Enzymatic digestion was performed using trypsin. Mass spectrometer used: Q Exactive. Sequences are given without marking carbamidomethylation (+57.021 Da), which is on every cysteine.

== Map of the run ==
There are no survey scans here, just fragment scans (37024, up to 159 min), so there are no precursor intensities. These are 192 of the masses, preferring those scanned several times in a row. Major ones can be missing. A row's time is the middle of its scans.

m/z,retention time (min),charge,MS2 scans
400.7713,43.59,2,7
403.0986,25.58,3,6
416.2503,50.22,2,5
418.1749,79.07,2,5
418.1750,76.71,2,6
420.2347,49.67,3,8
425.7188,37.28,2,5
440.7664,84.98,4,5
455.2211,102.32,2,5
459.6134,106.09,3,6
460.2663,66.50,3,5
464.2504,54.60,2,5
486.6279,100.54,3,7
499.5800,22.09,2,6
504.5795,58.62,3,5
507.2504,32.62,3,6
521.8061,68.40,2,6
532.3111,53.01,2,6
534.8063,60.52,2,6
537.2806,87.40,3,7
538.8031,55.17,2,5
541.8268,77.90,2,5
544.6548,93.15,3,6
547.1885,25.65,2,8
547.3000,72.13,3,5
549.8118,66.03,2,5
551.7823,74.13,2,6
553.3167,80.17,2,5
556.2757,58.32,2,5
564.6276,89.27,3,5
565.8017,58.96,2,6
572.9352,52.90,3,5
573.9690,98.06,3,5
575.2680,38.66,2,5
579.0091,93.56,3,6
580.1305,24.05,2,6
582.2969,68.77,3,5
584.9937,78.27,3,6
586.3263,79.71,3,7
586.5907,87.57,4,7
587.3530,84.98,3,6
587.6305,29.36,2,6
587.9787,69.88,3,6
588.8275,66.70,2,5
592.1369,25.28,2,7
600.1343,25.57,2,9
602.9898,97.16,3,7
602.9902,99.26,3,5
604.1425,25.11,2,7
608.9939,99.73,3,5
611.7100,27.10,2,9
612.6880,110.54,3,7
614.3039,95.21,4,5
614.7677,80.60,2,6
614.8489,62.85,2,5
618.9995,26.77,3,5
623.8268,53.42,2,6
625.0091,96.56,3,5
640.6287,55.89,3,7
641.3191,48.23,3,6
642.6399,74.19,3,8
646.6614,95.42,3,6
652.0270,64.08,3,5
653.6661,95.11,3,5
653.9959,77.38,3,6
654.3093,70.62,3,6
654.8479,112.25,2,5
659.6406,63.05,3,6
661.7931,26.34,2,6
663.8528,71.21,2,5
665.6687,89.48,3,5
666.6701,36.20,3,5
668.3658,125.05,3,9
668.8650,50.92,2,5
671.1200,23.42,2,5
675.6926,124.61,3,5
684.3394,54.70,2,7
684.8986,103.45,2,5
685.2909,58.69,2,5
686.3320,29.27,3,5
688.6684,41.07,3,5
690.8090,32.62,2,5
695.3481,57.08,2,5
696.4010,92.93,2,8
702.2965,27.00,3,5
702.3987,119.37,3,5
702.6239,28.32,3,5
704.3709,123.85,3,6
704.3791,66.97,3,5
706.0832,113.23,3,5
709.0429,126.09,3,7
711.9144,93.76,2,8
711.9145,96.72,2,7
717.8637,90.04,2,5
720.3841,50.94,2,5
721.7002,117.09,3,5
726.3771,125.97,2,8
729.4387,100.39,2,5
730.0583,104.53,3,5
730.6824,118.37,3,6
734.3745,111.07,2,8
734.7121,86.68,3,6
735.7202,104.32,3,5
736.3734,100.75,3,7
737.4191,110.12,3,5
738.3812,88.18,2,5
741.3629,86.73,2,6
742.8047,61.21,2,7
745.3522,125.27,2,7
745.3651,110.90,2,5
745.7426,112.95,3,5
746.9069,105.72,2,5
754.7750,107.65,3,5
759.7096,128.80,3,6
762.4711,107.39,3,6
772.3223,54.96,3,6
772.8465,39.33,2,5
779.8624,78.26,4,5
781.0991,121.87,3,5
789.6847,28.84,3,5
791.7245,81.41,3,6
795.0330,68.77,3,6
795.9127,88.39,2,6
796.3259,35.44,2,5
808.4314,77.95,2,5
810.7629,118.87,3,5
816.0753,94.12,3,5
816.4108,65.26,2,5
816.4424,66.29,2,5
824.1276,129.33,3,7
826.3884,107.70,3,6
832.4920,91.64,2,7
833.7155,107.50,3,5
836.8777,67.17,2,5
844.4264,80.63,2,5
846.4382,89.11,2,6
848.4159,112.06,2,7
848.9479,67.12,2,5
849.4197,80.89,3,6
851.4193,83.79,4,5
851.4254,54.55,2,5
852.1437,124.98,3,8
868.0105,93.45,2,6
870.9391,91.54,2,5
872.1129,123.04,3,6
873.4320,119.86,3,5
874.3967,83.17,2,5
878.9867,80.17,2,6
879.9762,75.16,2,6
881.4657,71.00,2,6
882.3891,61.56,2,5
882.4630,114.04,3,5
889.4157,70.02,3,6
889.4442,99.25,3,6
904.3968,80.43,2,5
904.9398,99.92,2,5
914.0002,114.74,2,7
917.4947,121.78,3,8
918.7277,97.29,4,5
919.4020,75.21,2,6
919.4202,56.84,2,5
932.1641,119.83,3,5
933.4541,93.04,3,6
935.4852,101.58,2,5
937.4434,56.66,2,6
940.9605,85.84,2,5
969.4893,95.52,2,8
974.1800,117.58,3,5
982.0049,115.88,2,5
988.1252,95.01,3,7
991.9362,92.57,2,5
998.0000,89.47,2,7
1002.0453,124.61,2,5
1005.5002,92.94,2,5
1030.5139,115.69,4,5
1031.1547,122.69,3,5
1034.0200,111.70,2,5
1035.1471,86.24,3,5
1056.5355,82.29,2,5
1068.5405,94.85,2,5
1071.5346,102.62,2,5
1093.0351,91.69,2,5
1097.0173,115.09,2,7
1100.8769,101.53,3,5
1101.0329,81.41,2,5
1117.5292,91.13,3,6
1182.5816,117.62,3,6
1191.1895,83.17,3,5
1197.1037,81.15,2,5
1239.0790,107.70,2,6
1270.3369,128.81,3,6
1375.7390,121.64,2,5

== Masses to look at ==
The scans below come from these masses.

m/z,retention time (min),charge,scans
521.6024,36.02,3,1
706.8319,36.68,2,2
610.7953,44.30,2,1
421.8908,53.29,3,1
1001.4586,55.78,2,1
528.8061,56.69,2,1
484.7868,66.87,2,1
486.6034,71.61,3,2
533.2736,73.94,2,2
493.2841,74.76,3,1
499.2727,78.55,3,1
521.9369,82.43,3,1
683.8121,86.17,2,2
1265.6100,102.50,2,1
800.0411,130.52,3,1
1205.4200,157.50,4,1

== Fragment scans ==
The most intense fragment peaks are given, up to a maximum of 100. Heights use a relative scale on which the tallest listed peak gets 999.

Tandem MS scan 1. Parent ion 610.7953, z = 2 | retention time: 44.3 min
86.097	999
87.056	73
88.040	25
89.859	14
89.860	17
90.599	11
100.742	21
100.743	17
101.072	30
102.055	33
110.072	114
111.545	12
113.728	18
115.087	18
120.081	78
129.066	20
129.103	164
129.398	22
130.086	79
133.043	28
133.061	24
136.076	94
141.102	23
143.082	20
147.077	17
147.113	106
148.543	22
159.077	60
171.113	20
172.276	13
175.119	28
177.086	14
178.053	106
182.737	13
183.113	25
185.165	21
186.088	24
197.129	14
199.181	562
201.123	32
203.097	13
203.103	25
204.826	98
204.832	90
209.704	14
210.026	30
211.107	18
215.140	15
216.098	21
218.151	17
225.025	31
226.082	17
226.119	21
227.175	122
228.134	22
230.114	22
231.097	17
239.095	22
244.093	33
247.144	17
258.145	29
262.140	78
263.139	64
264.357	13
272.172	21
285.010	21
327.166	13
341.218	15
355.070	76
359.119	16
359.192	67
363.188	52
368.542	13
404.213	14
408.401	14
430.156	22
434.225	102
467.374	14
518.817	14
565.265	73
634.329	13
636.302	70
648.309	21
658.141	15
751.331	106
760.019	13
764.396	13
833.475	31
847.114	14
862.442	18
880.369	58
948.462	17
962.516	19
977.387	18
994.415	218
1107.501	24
Plausible peptides: {"LLNEDAMATDK": "99%"}
Assignments:
- Imm-L/I, 86.097
- Imm-N, 87.056
- Imm-D, 88.040
- Imm-E, 102.055
- y1-H2O, 129.103
- y1-NH3, 130.086
- y1, 147.113
- a2, 199.181
- NE-CO internal, 216.098
- NE-H2O internal, 226.082
- b2, 227.175
- LN internal, 228.134
- NE internal, 244.093
- y2, 262.140
- b3, 341.218
- NED internal, 359.119
- y3, 363.188
- NEDA internal, 430.156
- y4, 434.225
- y5, 565.265
- y6, 636.302
- y7, 751.331
- y8, 880.369
- y9-NH3, 977.387
- y9, 994.415
- y10, 1107.501

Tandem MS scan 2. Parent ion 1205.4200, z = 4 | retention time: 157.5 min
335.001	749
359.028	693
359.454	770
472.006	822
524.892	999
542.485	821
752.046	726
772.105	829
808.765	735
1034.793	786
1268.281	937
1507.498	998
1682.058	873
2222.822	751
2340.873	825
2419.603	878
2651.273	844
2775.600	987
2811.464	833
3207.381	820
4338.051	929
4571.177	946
Plausible peptides: no confident match

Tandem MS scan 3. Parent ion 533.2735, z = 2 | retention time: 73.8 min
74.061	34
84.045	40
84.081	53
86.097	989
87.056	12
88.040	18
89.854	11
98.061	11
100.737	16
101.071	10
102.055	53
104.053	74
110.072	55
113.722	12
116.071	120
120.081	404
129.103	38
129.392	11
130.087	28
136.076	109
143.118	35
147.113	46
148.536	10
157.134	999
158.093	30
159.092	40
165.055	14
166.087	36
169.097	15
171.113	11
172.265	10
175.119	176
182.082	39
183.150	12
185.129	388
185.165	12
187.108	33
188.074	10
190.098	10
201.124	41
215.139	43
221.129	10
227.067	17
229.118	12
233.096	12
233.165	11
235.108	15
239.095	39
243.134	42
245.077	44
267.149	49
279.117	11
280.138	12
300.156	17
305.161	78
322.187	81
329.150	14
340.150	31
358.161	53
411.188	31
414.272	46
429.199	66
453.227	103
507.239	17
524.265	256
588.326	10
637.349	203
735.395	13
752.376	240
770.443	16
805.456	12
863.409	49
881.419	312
Plausible peptides: {"ALEDIAMFR": "99%"}
Assignments:
- Imm-E-H2O, 84.045
- Imm-L/I, 86.097
- Imm-D, 88.040
- Imm-E, 102.055
- Imm-M, 104.053
- Imm-F, 120.081
- a2, 157.134
- y1-NH3, 158.093
- y1, 175.119
- b2, 185.129
- DI-CO internal, 201.124
- LE-CO internal, 215.139
- ED-H2O internal, 227.067
- DI internal, 229.118
- LE internal, 243.134
- ED internal, 245.077
- MF internal, 279.117
- DIA internal, 300.156
- y2-NH3, 305.161
- y2, 322.187
- LED-H2O internal, 340.150
- LED internal, 358.161
- b4-H2O, 411.188
- b4, 429.199
- y3, 453.227
- y4-NH3, 507.239
- y4, 524.265
- y5, 637.349
- y6, 752.376
- y7-H2O, 863.409
- y7, 881.419

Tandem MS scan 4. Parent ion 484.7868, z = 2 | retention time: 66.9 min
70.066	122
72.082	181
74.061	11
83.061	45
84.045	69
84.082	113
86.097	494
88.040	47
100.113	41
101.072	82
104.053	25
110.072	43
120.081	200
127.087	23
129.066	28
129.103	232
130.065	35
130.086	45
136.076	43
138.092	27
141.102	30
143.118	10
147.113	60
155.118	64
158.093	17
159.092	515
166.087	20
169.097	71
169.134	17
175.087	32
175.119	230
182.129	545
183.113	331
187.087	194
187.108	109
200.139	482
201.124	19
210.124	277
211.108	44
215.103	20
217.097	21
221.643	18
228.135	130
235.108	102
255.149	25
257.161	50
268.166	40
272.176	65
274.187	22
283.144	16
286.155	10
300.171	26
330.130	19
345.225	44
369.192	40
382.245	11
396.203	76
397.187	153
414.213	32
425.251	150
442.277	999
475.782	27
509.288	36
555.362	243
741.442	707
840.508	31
Plausible peptides: {"QVWLPAVR": "99%"}
Assignments:
- Imm-P, 70.066
- Imm-V, 72.082
- Imm-Q-NH3, 84.045
- Imm-L/I, 86.097
- a1, 101.072
- PA-CO internal, 141.102
- y1-NH3, 158.093
- Imm-W, 159.092
- PA internal, 169.097
- y1, 175.119
- a2, 200.139
- b2-H2O, 210.124
- b2-NH3, 211.108
- y4 2+, 221.643
- b2, 228.135
- y2-NH3, 257.161
- PAV internal, 268.166
- WL-CO internal, 272.176
- y2, 274.187
- VW internal, 286.155
- WL internal, 300.171
- y3, 345.225
- b3-H2O, 396.203
- b3-NH3, 397.187
- b3, 414.213
- y4-NH3, 425.251
- y4, 442.277
- p-H2O 2+, 475.782
- b4-H2O, 509.288
- y5, 555.362
- y6, 741.442
- y7, 840.508

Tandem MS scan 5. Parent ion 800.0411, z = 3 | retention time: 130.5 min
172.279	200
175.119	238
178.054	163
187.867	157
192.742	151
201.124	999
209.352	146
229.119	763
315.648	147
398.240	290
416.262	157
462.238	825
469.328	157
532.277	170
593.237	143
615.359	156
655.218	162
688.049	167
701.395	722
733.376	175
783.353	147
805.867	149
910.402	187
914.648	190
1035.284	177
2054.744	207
Plausible peptides: no reliable match

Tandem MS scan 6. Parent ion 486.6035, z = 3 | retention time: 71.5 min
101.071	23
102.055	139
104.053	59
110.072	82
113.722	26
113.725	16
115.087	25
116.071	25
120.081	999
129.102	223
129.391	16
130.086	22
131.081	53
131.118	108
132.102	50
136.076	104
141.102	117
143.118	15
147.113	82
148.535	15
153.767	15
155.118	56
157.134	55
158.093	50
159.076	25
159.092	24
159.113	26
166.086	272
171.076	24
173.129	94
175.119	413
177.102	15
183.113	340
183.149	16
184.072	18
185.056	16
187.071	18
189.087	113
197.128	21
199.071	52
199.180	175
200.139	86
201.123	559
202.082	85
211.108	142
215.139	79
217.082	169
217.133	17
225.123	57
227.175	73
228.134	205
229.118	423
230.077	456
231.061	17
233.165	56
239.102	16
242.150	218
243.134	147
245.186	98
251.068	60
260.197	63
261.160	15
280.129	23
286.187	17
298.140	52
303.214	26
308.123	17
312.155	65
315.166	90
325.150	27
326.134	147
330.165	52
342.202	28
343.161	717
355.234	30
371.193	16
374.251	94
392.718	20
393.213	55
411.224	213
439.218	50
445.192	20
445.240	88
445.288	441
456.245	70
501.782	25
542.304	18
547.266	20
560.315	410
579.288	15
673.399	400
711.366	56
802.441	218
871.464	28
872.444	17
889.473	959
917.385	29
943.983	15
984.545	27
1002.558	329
Plausible peptides: {"INDLLSELDAAKR": "99%"}
Assignments:
- Imm-E, 102.055
- y1-NH3, 158.093
- DA-CO internal, 159.076
- LS-CO internal, 173.129
- y1, 175.119
- LS-H2O internal, 183.113
- DA internal, 187.071
- SE-CO internal, 189.087
- SE-H2O internal, 199.071
- LL-CO internal, 199.180
- a2, 200.139
- LS internal, 201.123
- ND-CO internal, 202.082
- b2-NH3, 211.108
- EL-CO internal, 215.139
- SE internal, 217.082
- EL-H2O internal, 225.123
- LL internal, 227.175
- b2, 228.134
- DL internal, 229.118
- ND internal, 230.077
- EL internal, 243.134
- y2-NH3, 286.187
- y2, 303.214
- LSE-H2O internal, 312.155
- a3, 315.166
- b3-H2O, 325.150
- b3-NH3, 326.134
- LSE internal, 330.165
- DLL internal, 342.202
- b3, 343.161
- LDAA internal, 371.193
- y3, 374.251
- y7-H2O 2+, 392.718
- y7-NH3 2+, 393.213
- b4-NH3, 439.218
- SELD internal, 445.192
- y8 2+, 445.240
- y4, 445.288
- b4, 456.245
- y9 2+, 501.782
- y5-H2O, 542.304
- y5, 560.315
- y6, 673.399
- y7, 802.441
- y8-H2O, 871.464
- y8-NH3, 872.444
- y8, 889.473
- y9-H2O, 984.545
- y9, 1002.558

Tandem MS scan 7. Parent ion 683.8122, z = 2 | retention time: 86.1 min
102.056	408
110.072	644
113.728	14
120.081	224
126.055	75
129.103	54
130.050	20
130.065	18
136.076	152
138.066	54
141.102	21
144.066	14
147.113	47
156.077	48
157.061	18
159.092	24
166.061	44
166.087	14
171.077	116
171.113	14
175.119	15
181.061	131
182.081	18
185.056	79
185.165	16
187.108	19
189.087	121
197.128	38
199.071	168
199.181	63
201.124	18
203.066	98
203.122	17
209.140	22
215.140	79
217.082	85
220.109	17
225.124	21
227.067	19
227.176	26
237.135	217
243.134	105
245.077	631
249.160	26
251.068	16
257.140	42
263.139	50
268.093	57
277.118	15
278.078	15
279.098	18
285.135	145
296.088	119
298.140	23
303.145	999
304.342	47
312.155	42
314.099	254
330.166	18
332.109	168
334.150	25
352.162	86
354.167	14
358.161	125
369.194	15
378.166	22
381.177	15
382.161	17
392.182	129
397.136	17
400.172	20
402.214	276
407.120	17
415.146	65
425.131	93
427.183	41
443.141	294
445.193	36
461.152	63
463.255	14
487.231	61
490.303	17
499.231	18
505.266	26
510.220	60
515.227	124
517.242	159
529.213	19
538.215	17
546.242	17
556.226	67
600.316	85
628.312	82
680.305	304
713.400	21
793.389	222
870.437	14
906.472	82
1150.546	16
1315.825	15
Plausible peptides: {"ESDELLYDVHF": "99%"}
Assignments:
- a1, 102.056
- Imm-H, 110.072
- Imm-F, 120.081
- Imm-Y, 136.076
- y1, 166.087
- SD-H2O internal, 185.056
- a2, 189.087
- b2-H2O, 199.071
- LL-CO internal, 199.181
- SD internal, 203.066
- VH-CO internal, 209.140
- EL-CO internal, 215.140
- b2, 217.082
- EL-H2O internal, 225.124
- DE-H2O internal, 227.067
- LL internal, 227.176
- VH internal, 237.135
- EL internal, 243.134
- DE internal, 245.077
- YD internal, 279.098
- y2-H2O, 285.135
- y2, 303.145
- b3-H2O, 314.099
- b3, 332.109
- DVH internal, 352.162
- DEL internal, 358.161
- YDV internal, 378.166
- LYD internal, 392.182
- y3, 402.214
- b4-H2O, 443.141
- SDEL internal, 445.193
- b4, 461.152
- y4-H2O, 499.231
- LLYD internal, 505.266
- YDVH internal, 515.227
- y4, 517.242
- b5-H2O, 556.226
- y5, 680.305
- y6, 793.389
- y7, 906.472
- y9, 1150.546

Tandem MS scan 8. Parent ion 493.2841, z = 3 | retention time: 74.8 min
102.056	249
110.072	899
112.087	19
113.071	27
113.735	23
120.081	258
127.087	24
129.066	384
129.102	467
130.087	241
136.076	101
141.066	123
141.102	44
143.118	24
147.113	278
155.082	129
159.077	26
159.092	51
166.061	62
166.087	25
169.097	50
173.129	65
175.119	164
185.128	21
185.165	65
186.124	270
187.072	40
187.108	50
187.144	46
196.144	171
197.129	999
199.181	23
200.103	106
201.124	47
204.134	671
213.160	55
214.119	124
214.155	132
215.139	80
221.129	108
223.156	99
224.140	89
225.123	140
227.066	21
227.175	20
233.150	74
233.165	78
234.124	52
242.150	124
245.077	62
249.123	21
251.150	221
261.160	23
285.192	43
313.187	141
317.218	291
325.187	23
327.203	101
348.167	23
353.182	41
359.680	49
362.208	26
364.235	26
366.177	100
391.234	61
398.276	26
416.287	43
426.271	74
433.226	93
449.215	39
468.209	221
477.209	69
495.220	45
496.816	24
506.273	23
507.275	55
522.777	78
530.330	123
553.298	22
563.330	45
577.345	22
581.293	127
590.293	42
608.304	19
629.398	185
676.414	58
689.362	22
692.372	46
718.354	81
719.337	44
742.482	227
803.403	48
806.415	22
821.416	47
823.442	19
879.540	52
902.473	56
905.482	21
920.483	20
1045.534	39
Plausible peptides: {"QLEDLHLVNVLGK": "99%"}
Assignments:
- Imm-E, 102.056
- Imm-H, 110.072
- y1-H2O, 129.102
- y1-NH3, 130.087
- y1, 147.113
- y2-H2O, 186.124
- y2-NH3, 187.108
- y2, 204.134
- a2, 214.155
- b2-H2O, 224.140
- b2-NH3, 225.123
- b2, 242.150
- VNV internal, 313.187
- y3, 317.218
- LVN internal, 327.203
- b3-H2O, 353.182
- b6-H2O 2+, 359.680
- LHL internal, 364.235
- DLH internal, 366.177
- y4-H2O, 398.276
- y4, 416.287
- LVNV internal, 426.271
- b4-H2O, 468.209
- EDLH internal, 495.220
- y9 2+, 496.816
- b9-H2O 2+, 522.777
- y5, 530.330
- b5-H2O, 581.293
- y6, 629.398
- b6-H2O, 718.354
- b6-NH3, 719.337
- y7, 742.482
- y8, 879.540
- b9-NH3, 1045.534

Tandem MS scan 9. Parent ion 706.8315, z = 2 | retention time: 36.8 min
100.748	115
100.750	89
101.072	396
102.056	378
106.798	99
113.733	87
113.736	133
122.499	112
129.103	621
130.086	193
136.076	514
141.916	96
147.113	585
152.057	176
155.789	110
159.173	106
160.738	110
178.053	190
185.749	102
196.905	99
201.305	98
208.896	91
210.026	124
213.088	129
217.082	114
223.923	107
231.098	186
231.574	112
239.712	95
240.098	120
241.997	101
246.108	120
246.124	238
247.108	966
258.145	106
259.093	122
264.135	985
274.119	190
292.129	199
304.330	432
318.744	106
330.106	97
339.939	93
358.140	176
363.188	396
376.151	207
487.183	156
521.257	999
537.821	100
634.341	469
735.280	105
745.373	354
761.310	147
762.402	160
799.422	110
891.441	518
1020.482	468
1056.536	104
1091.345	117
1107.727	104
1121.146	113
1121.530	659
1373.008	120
Plausible peptides: {"QYTEEQLGTSEK": "99%"}
Assignments:
- a1, 101.072
- Imm-E, 102.056
- y1-H2O, 129.103
- y1-NH3, 130.086
- Imm-Y, 136.076
- y1, 147.113
- TE-H2O internal, 213.088
- SE internal, 217.082
- TE internal, 231.098
- GTS internal, 246.108
- y2-H2O, 258.145
- EE internal, 259.093
- a2, 264.135
- b2-H2O, 274.119
- b2, 292.129
- y3, 363.188
- b3-NH3, 376.151
- y5, 521.257
- y6, 634.341
- y7-NH3, 745.373
- b6-H2O, 761.310
- y7, 762.402
- y8, 891.441
- y9, 1020.482
- y10, 1121.530

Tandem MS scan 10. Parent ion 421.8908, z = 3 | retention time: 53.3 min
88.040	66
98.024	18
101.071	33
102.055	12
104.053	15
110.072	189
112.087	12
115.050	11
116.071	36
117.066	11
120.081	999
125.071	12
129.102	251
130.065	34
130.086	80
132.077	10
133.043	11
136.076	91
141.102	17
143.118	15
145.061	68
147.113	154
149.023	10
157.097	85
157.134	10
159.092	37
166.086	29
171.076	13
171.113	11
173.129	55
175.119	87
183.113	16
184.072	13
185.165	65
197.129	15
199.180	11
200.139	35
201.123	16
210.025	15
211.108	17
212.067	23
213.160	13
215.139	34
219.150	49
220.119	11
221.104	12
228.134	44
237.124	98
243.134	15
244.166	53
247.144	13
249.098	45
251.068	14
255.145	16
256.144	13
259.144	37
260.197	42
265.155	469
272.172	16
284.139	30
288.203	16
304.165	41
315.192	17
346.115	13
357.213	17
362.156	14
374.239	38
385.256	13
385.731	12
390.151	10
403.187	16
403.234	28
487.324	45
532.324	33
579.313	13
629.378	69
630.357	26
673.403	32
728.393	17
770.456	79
Plausible peptides: {"NNQHPWLNIK": "99%"}
Assignments:
- Imm-Q, 101.071
- Imm-H, 110.072
- y1-H2O, 129.102
- y1-NH3, 130.086
- y1, 147.113
- Imm-W, 159.092
- b2-NH3, 212.067
- y4 2+, 244.166
- y2, 260.197
- y3-NH3, 357.213
- y3, 374.239
- y6 2+, 385.731
- y4, 487.324
- y5, 673.403
- y6, 770.456

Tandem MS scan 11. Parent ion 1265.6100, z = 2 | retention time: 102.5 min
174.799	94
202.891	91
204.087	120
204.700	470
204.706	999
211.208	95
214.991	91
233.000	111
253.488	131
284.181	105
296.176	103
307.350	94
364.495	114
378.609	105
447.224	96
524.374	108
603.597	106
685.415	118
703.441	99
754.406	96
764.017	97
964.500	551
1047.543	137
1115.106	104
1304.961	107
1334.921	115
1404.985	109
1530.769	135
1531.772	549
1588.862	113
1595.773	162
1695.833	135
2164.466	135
Plausible peptides: no reliable match

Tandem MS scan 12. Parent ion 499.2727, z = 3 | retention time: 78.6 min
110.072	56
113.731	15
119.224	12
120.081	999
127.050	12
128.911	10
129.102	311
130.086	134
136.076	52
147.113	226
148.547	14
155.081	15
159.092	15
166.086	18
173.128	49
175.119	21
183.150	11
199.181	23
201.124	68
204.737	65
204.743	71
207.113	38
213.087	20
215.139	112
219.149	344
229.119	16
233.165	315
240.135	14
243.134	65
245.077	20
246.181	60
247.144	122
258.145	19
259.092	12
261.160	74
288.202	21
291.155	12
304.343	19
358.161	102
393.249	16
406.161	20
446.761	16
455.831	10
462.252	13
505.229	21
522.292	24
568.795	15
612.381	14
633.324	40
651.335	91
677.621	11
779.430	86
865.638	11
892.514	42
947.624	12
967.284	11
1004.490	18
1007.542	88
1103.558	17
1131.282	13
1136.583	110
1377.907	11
Plausible peptides: {"VFIEDLKEEFVK": "99%"}
Assignments:
- Imm-F, 120.081
- y1-H2O, 129.102
- y1-NH3, 130.086
- y1, 147.113
- DL-CO internal, 201.124
- IE-CO internal, 215.139
- a2, 219.149
- DL internal, 229.119
- FI-CO internal, 233.165
- KE-H2O internal, 240.135
- IE internal, 243.134
- ED internal, 245.077
- y2, 246.181
- b2, 247.144
- KE internal, 258.145
- EE internal, 259.092
- FI internal, 261.160
- IED internal, 358.161
- y3, 393.249
- EEF internal, 406.161
- y7 2+, 446.761
- FIED internal, 505.229
- y4, 522.292
- y9 2+, 568.795
- y5-H2O, 633.324
- y5, 651.335
- y6, 779.430
- y7, 892.514
- y8, 1007.542
- b9, 1103.558
- y9, 1136.583

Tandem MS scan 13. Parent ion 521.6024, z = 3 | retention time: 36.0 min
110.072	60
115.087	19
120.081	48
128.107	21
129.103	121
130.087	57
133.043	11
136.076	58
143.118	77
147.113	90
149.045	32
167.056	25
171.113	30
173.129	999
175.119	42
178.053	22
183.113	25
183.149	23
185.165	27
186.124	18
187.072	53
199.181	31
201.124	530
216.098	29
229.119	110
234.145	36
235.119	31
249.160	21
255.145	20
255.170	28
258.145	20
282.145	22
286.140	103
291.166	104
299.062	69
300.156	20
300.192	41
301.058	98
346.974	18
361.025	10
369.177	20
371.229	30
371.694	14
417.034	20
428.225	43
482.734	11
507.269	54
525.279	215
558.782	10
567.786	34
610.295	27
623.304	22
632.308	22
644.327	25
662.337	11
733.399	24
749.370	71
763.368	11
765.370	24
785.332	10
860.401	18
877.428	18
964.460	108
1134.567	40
Plausible peptides: {"SLVEGLSQSHPHGSK": "99%"}
Assignments:
- Imm-H, 110.072
- y1-H2O, 129.103
- y1-NH3, 130.087
- GL-CO internal, 143.118
- y1, 147.113
- GL internal, 171.113
- a2, 173.129
- b2-H2O, 183.113
- EG internal, 187.072
- b2, 201.124
- SQ internal, 216.098
- VE internal, 229.119
- y2, 234.145
- HP internal, 235.119
- GLS internal, 258.145
- EGL-H2O internal, 282.145
- VEG internal, 286.140
- y3, 291.166
- EGL internal, 300.156
- b3, 300.192
- y4, 428.225
- y9 2+, 482.734
- y5-H2O, 507.269
- y5, 525.279
- y11-H2O 2+, 558.782
- y11 2+, 567.786
- y12-H2O 2+, 623.304
- y12 2+, 632.308
- y6-H2O, 644.327
- y6, 662.337
- y7, 749.370
- y8-NH3, 860.401
- y8, 877.428
- y9, 964.460
- y11, 1134.567

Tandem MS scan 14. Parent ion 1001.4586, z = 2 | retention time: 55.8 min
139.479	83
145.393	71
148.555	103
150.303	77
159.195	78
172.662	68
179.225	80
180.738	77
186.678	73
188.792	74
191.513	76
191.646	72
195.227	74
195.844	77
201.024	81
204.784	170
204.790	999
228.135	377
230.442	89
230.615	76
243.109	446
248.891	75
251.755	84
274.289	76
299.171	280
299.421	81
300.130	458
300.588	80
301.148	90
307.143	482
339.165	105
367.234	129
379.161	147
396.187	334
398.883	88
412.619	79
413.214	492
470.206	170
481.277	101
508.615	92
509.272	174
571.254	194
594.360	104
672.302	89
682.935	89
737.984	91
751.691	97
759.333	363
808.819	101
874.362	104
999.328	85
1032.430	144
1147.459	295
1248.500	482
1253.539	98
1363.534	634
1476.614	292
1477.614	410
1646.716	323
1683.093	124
Plausible peptides: {"INQGLLDTDASDSTTYCK": "99%"}
Assignments:
- b2, 228.135
- NQ internal, 243.109
- QGL internal, 299.171
- NQG internal, 300.130
- y2, 307.143
- b3-NH3, 339.165
- b4-NH3, 396.187
- b4, 413.214
- y3, 470.206
- b5-NH3, 509.272
- y4, 571.254
- y5, 672.302
- y6, 759.333
- y7, 874.362
- y9, 1032.430
- y10, 1147.459
- y11, 1248.500
- y12, 1363.534
- y13, 1476.614
- y13 13C, 1477.614
- y15, 1646.716

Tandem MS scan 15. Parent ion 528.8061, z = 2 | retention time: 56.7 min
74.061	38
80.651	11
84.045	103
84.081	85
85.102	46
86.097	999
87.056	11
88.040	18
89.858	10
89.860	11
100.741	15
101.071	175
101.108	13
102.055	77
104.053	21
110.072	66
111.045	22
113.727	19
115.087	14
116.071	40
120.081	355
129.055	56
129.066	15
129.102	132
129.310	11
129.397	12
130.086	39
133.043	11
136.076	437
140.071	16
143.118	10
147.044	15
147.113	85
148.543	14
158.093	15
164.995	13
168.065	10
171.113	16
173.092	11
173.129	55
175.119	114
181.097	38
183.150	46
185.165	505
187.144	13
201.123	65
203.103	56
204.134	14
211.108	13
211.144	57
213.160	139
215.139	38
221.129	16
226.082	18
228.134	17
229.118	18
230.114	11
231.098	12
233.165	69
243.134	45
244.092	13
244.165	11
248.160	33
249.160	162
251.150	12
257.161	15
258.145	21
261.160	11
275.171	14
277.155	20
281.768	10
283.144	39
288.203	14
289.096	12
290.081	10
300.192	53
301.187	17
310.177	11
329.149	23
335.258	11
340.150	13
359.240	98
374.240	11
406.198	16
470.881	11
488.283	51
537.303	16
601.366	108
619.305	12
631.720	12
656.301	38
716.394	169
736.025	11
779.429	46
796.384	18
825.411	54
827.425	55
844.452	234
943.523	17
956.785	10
Plausible peptides: {"LVQDLEAIR": "99%"}
Assignments:
- Imm-E-H2O, 84.045
- Imm-L/I, 86.097
- Imm-D, 88.040
- Imm-Q, 101.071
- Imm-E, 102.055
- y1-NH3, 158.093
- y1, 175.119
- a2, 185.165
- DL-CO internal, 201.123
- b2, 213.160
- LE-CO internal, 215.139
- VQ internal, 228.134
- DL internal, 229.118
- LE internal, 243.134
- QD internal, 244.092
- y2, 288.203
- y5 2+, 301.187
- y3, 359.240
- y4, 488.283
- y5, 601.366
- y6, 716.394
- y7-NH3, 827.425
- y7, 844.452
- y8, 943.523

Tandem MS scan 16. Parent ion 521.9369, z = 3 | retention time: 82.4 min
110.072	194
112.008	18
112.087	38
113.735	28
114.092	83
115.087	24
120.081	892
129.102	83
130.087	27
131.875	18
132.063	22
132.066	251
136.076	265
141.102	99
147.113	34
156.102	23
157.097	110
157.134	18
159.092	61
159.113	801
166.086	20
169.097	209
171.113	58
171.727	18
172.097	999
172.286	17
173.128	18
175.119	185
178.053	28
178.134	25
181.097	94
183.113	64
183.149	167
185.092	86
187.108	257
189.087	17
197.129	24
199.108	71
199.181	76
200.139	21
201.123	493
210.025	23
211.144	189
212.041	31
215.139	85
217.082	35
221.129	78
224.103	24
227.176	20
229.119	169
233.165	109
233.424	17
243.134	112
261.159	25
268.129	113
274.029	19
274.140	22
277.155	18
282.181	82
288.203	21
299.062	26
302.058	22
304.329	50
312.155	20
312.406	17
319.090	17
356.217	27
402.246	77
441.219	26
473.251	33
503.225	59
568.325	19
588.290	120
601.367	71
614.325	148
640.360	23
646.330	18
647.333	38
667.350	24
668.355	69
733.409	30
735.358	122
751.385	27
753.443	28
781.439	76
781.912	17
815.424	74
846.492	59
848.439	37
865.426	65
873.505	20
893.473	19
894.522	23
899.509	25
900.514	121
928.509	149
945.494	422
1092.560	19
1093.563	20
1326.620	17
Plausible peptides: {"SVSPTFPLFFHER": "99%"}
Assignments:
- Imm-H, 110.072
- Imm-R-NH3, 112.087
- Imm-F, 120.081
- a2, 159.113
- b2-H2O, 169.097
- y1, 175.119
- b2, 187.108
- b3, 274.140
- y3, 441.219
- y7 2+, 473.251
- y4, 588.290
- y5, 735.358
- y6, 848.439
- y7, 945.494
- y8, 1092.560
- y8 13C, 1093.563

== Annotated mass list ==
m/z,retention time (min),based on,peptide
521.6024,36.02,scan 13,SLVEGLSQSHPHGSK
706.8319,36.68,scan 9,QYTEEQLGTSEK
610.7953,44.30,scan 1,LLNEDAMATDK
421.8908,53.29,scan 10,NNQHPWLNIK
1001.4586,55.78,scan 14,INQGLLDTDASDSTTYCK
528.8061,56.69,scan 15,LVQDLEAIR
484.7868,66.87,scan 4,QVWLPAVR
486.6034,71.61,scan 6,INDLLSELDAAKR
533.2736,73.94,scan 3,ALEDIAMFR
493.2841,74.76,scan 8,QLEDLHLVNVLGK
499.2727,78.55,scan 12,VFIEDLKEEFVK
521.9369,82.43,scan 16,SVSPTFPLFFHER
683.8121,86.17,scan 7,ESDELLYDVHF
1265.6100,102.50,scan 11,unknown
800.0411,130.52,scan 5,unknown
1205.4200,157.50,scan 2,unknown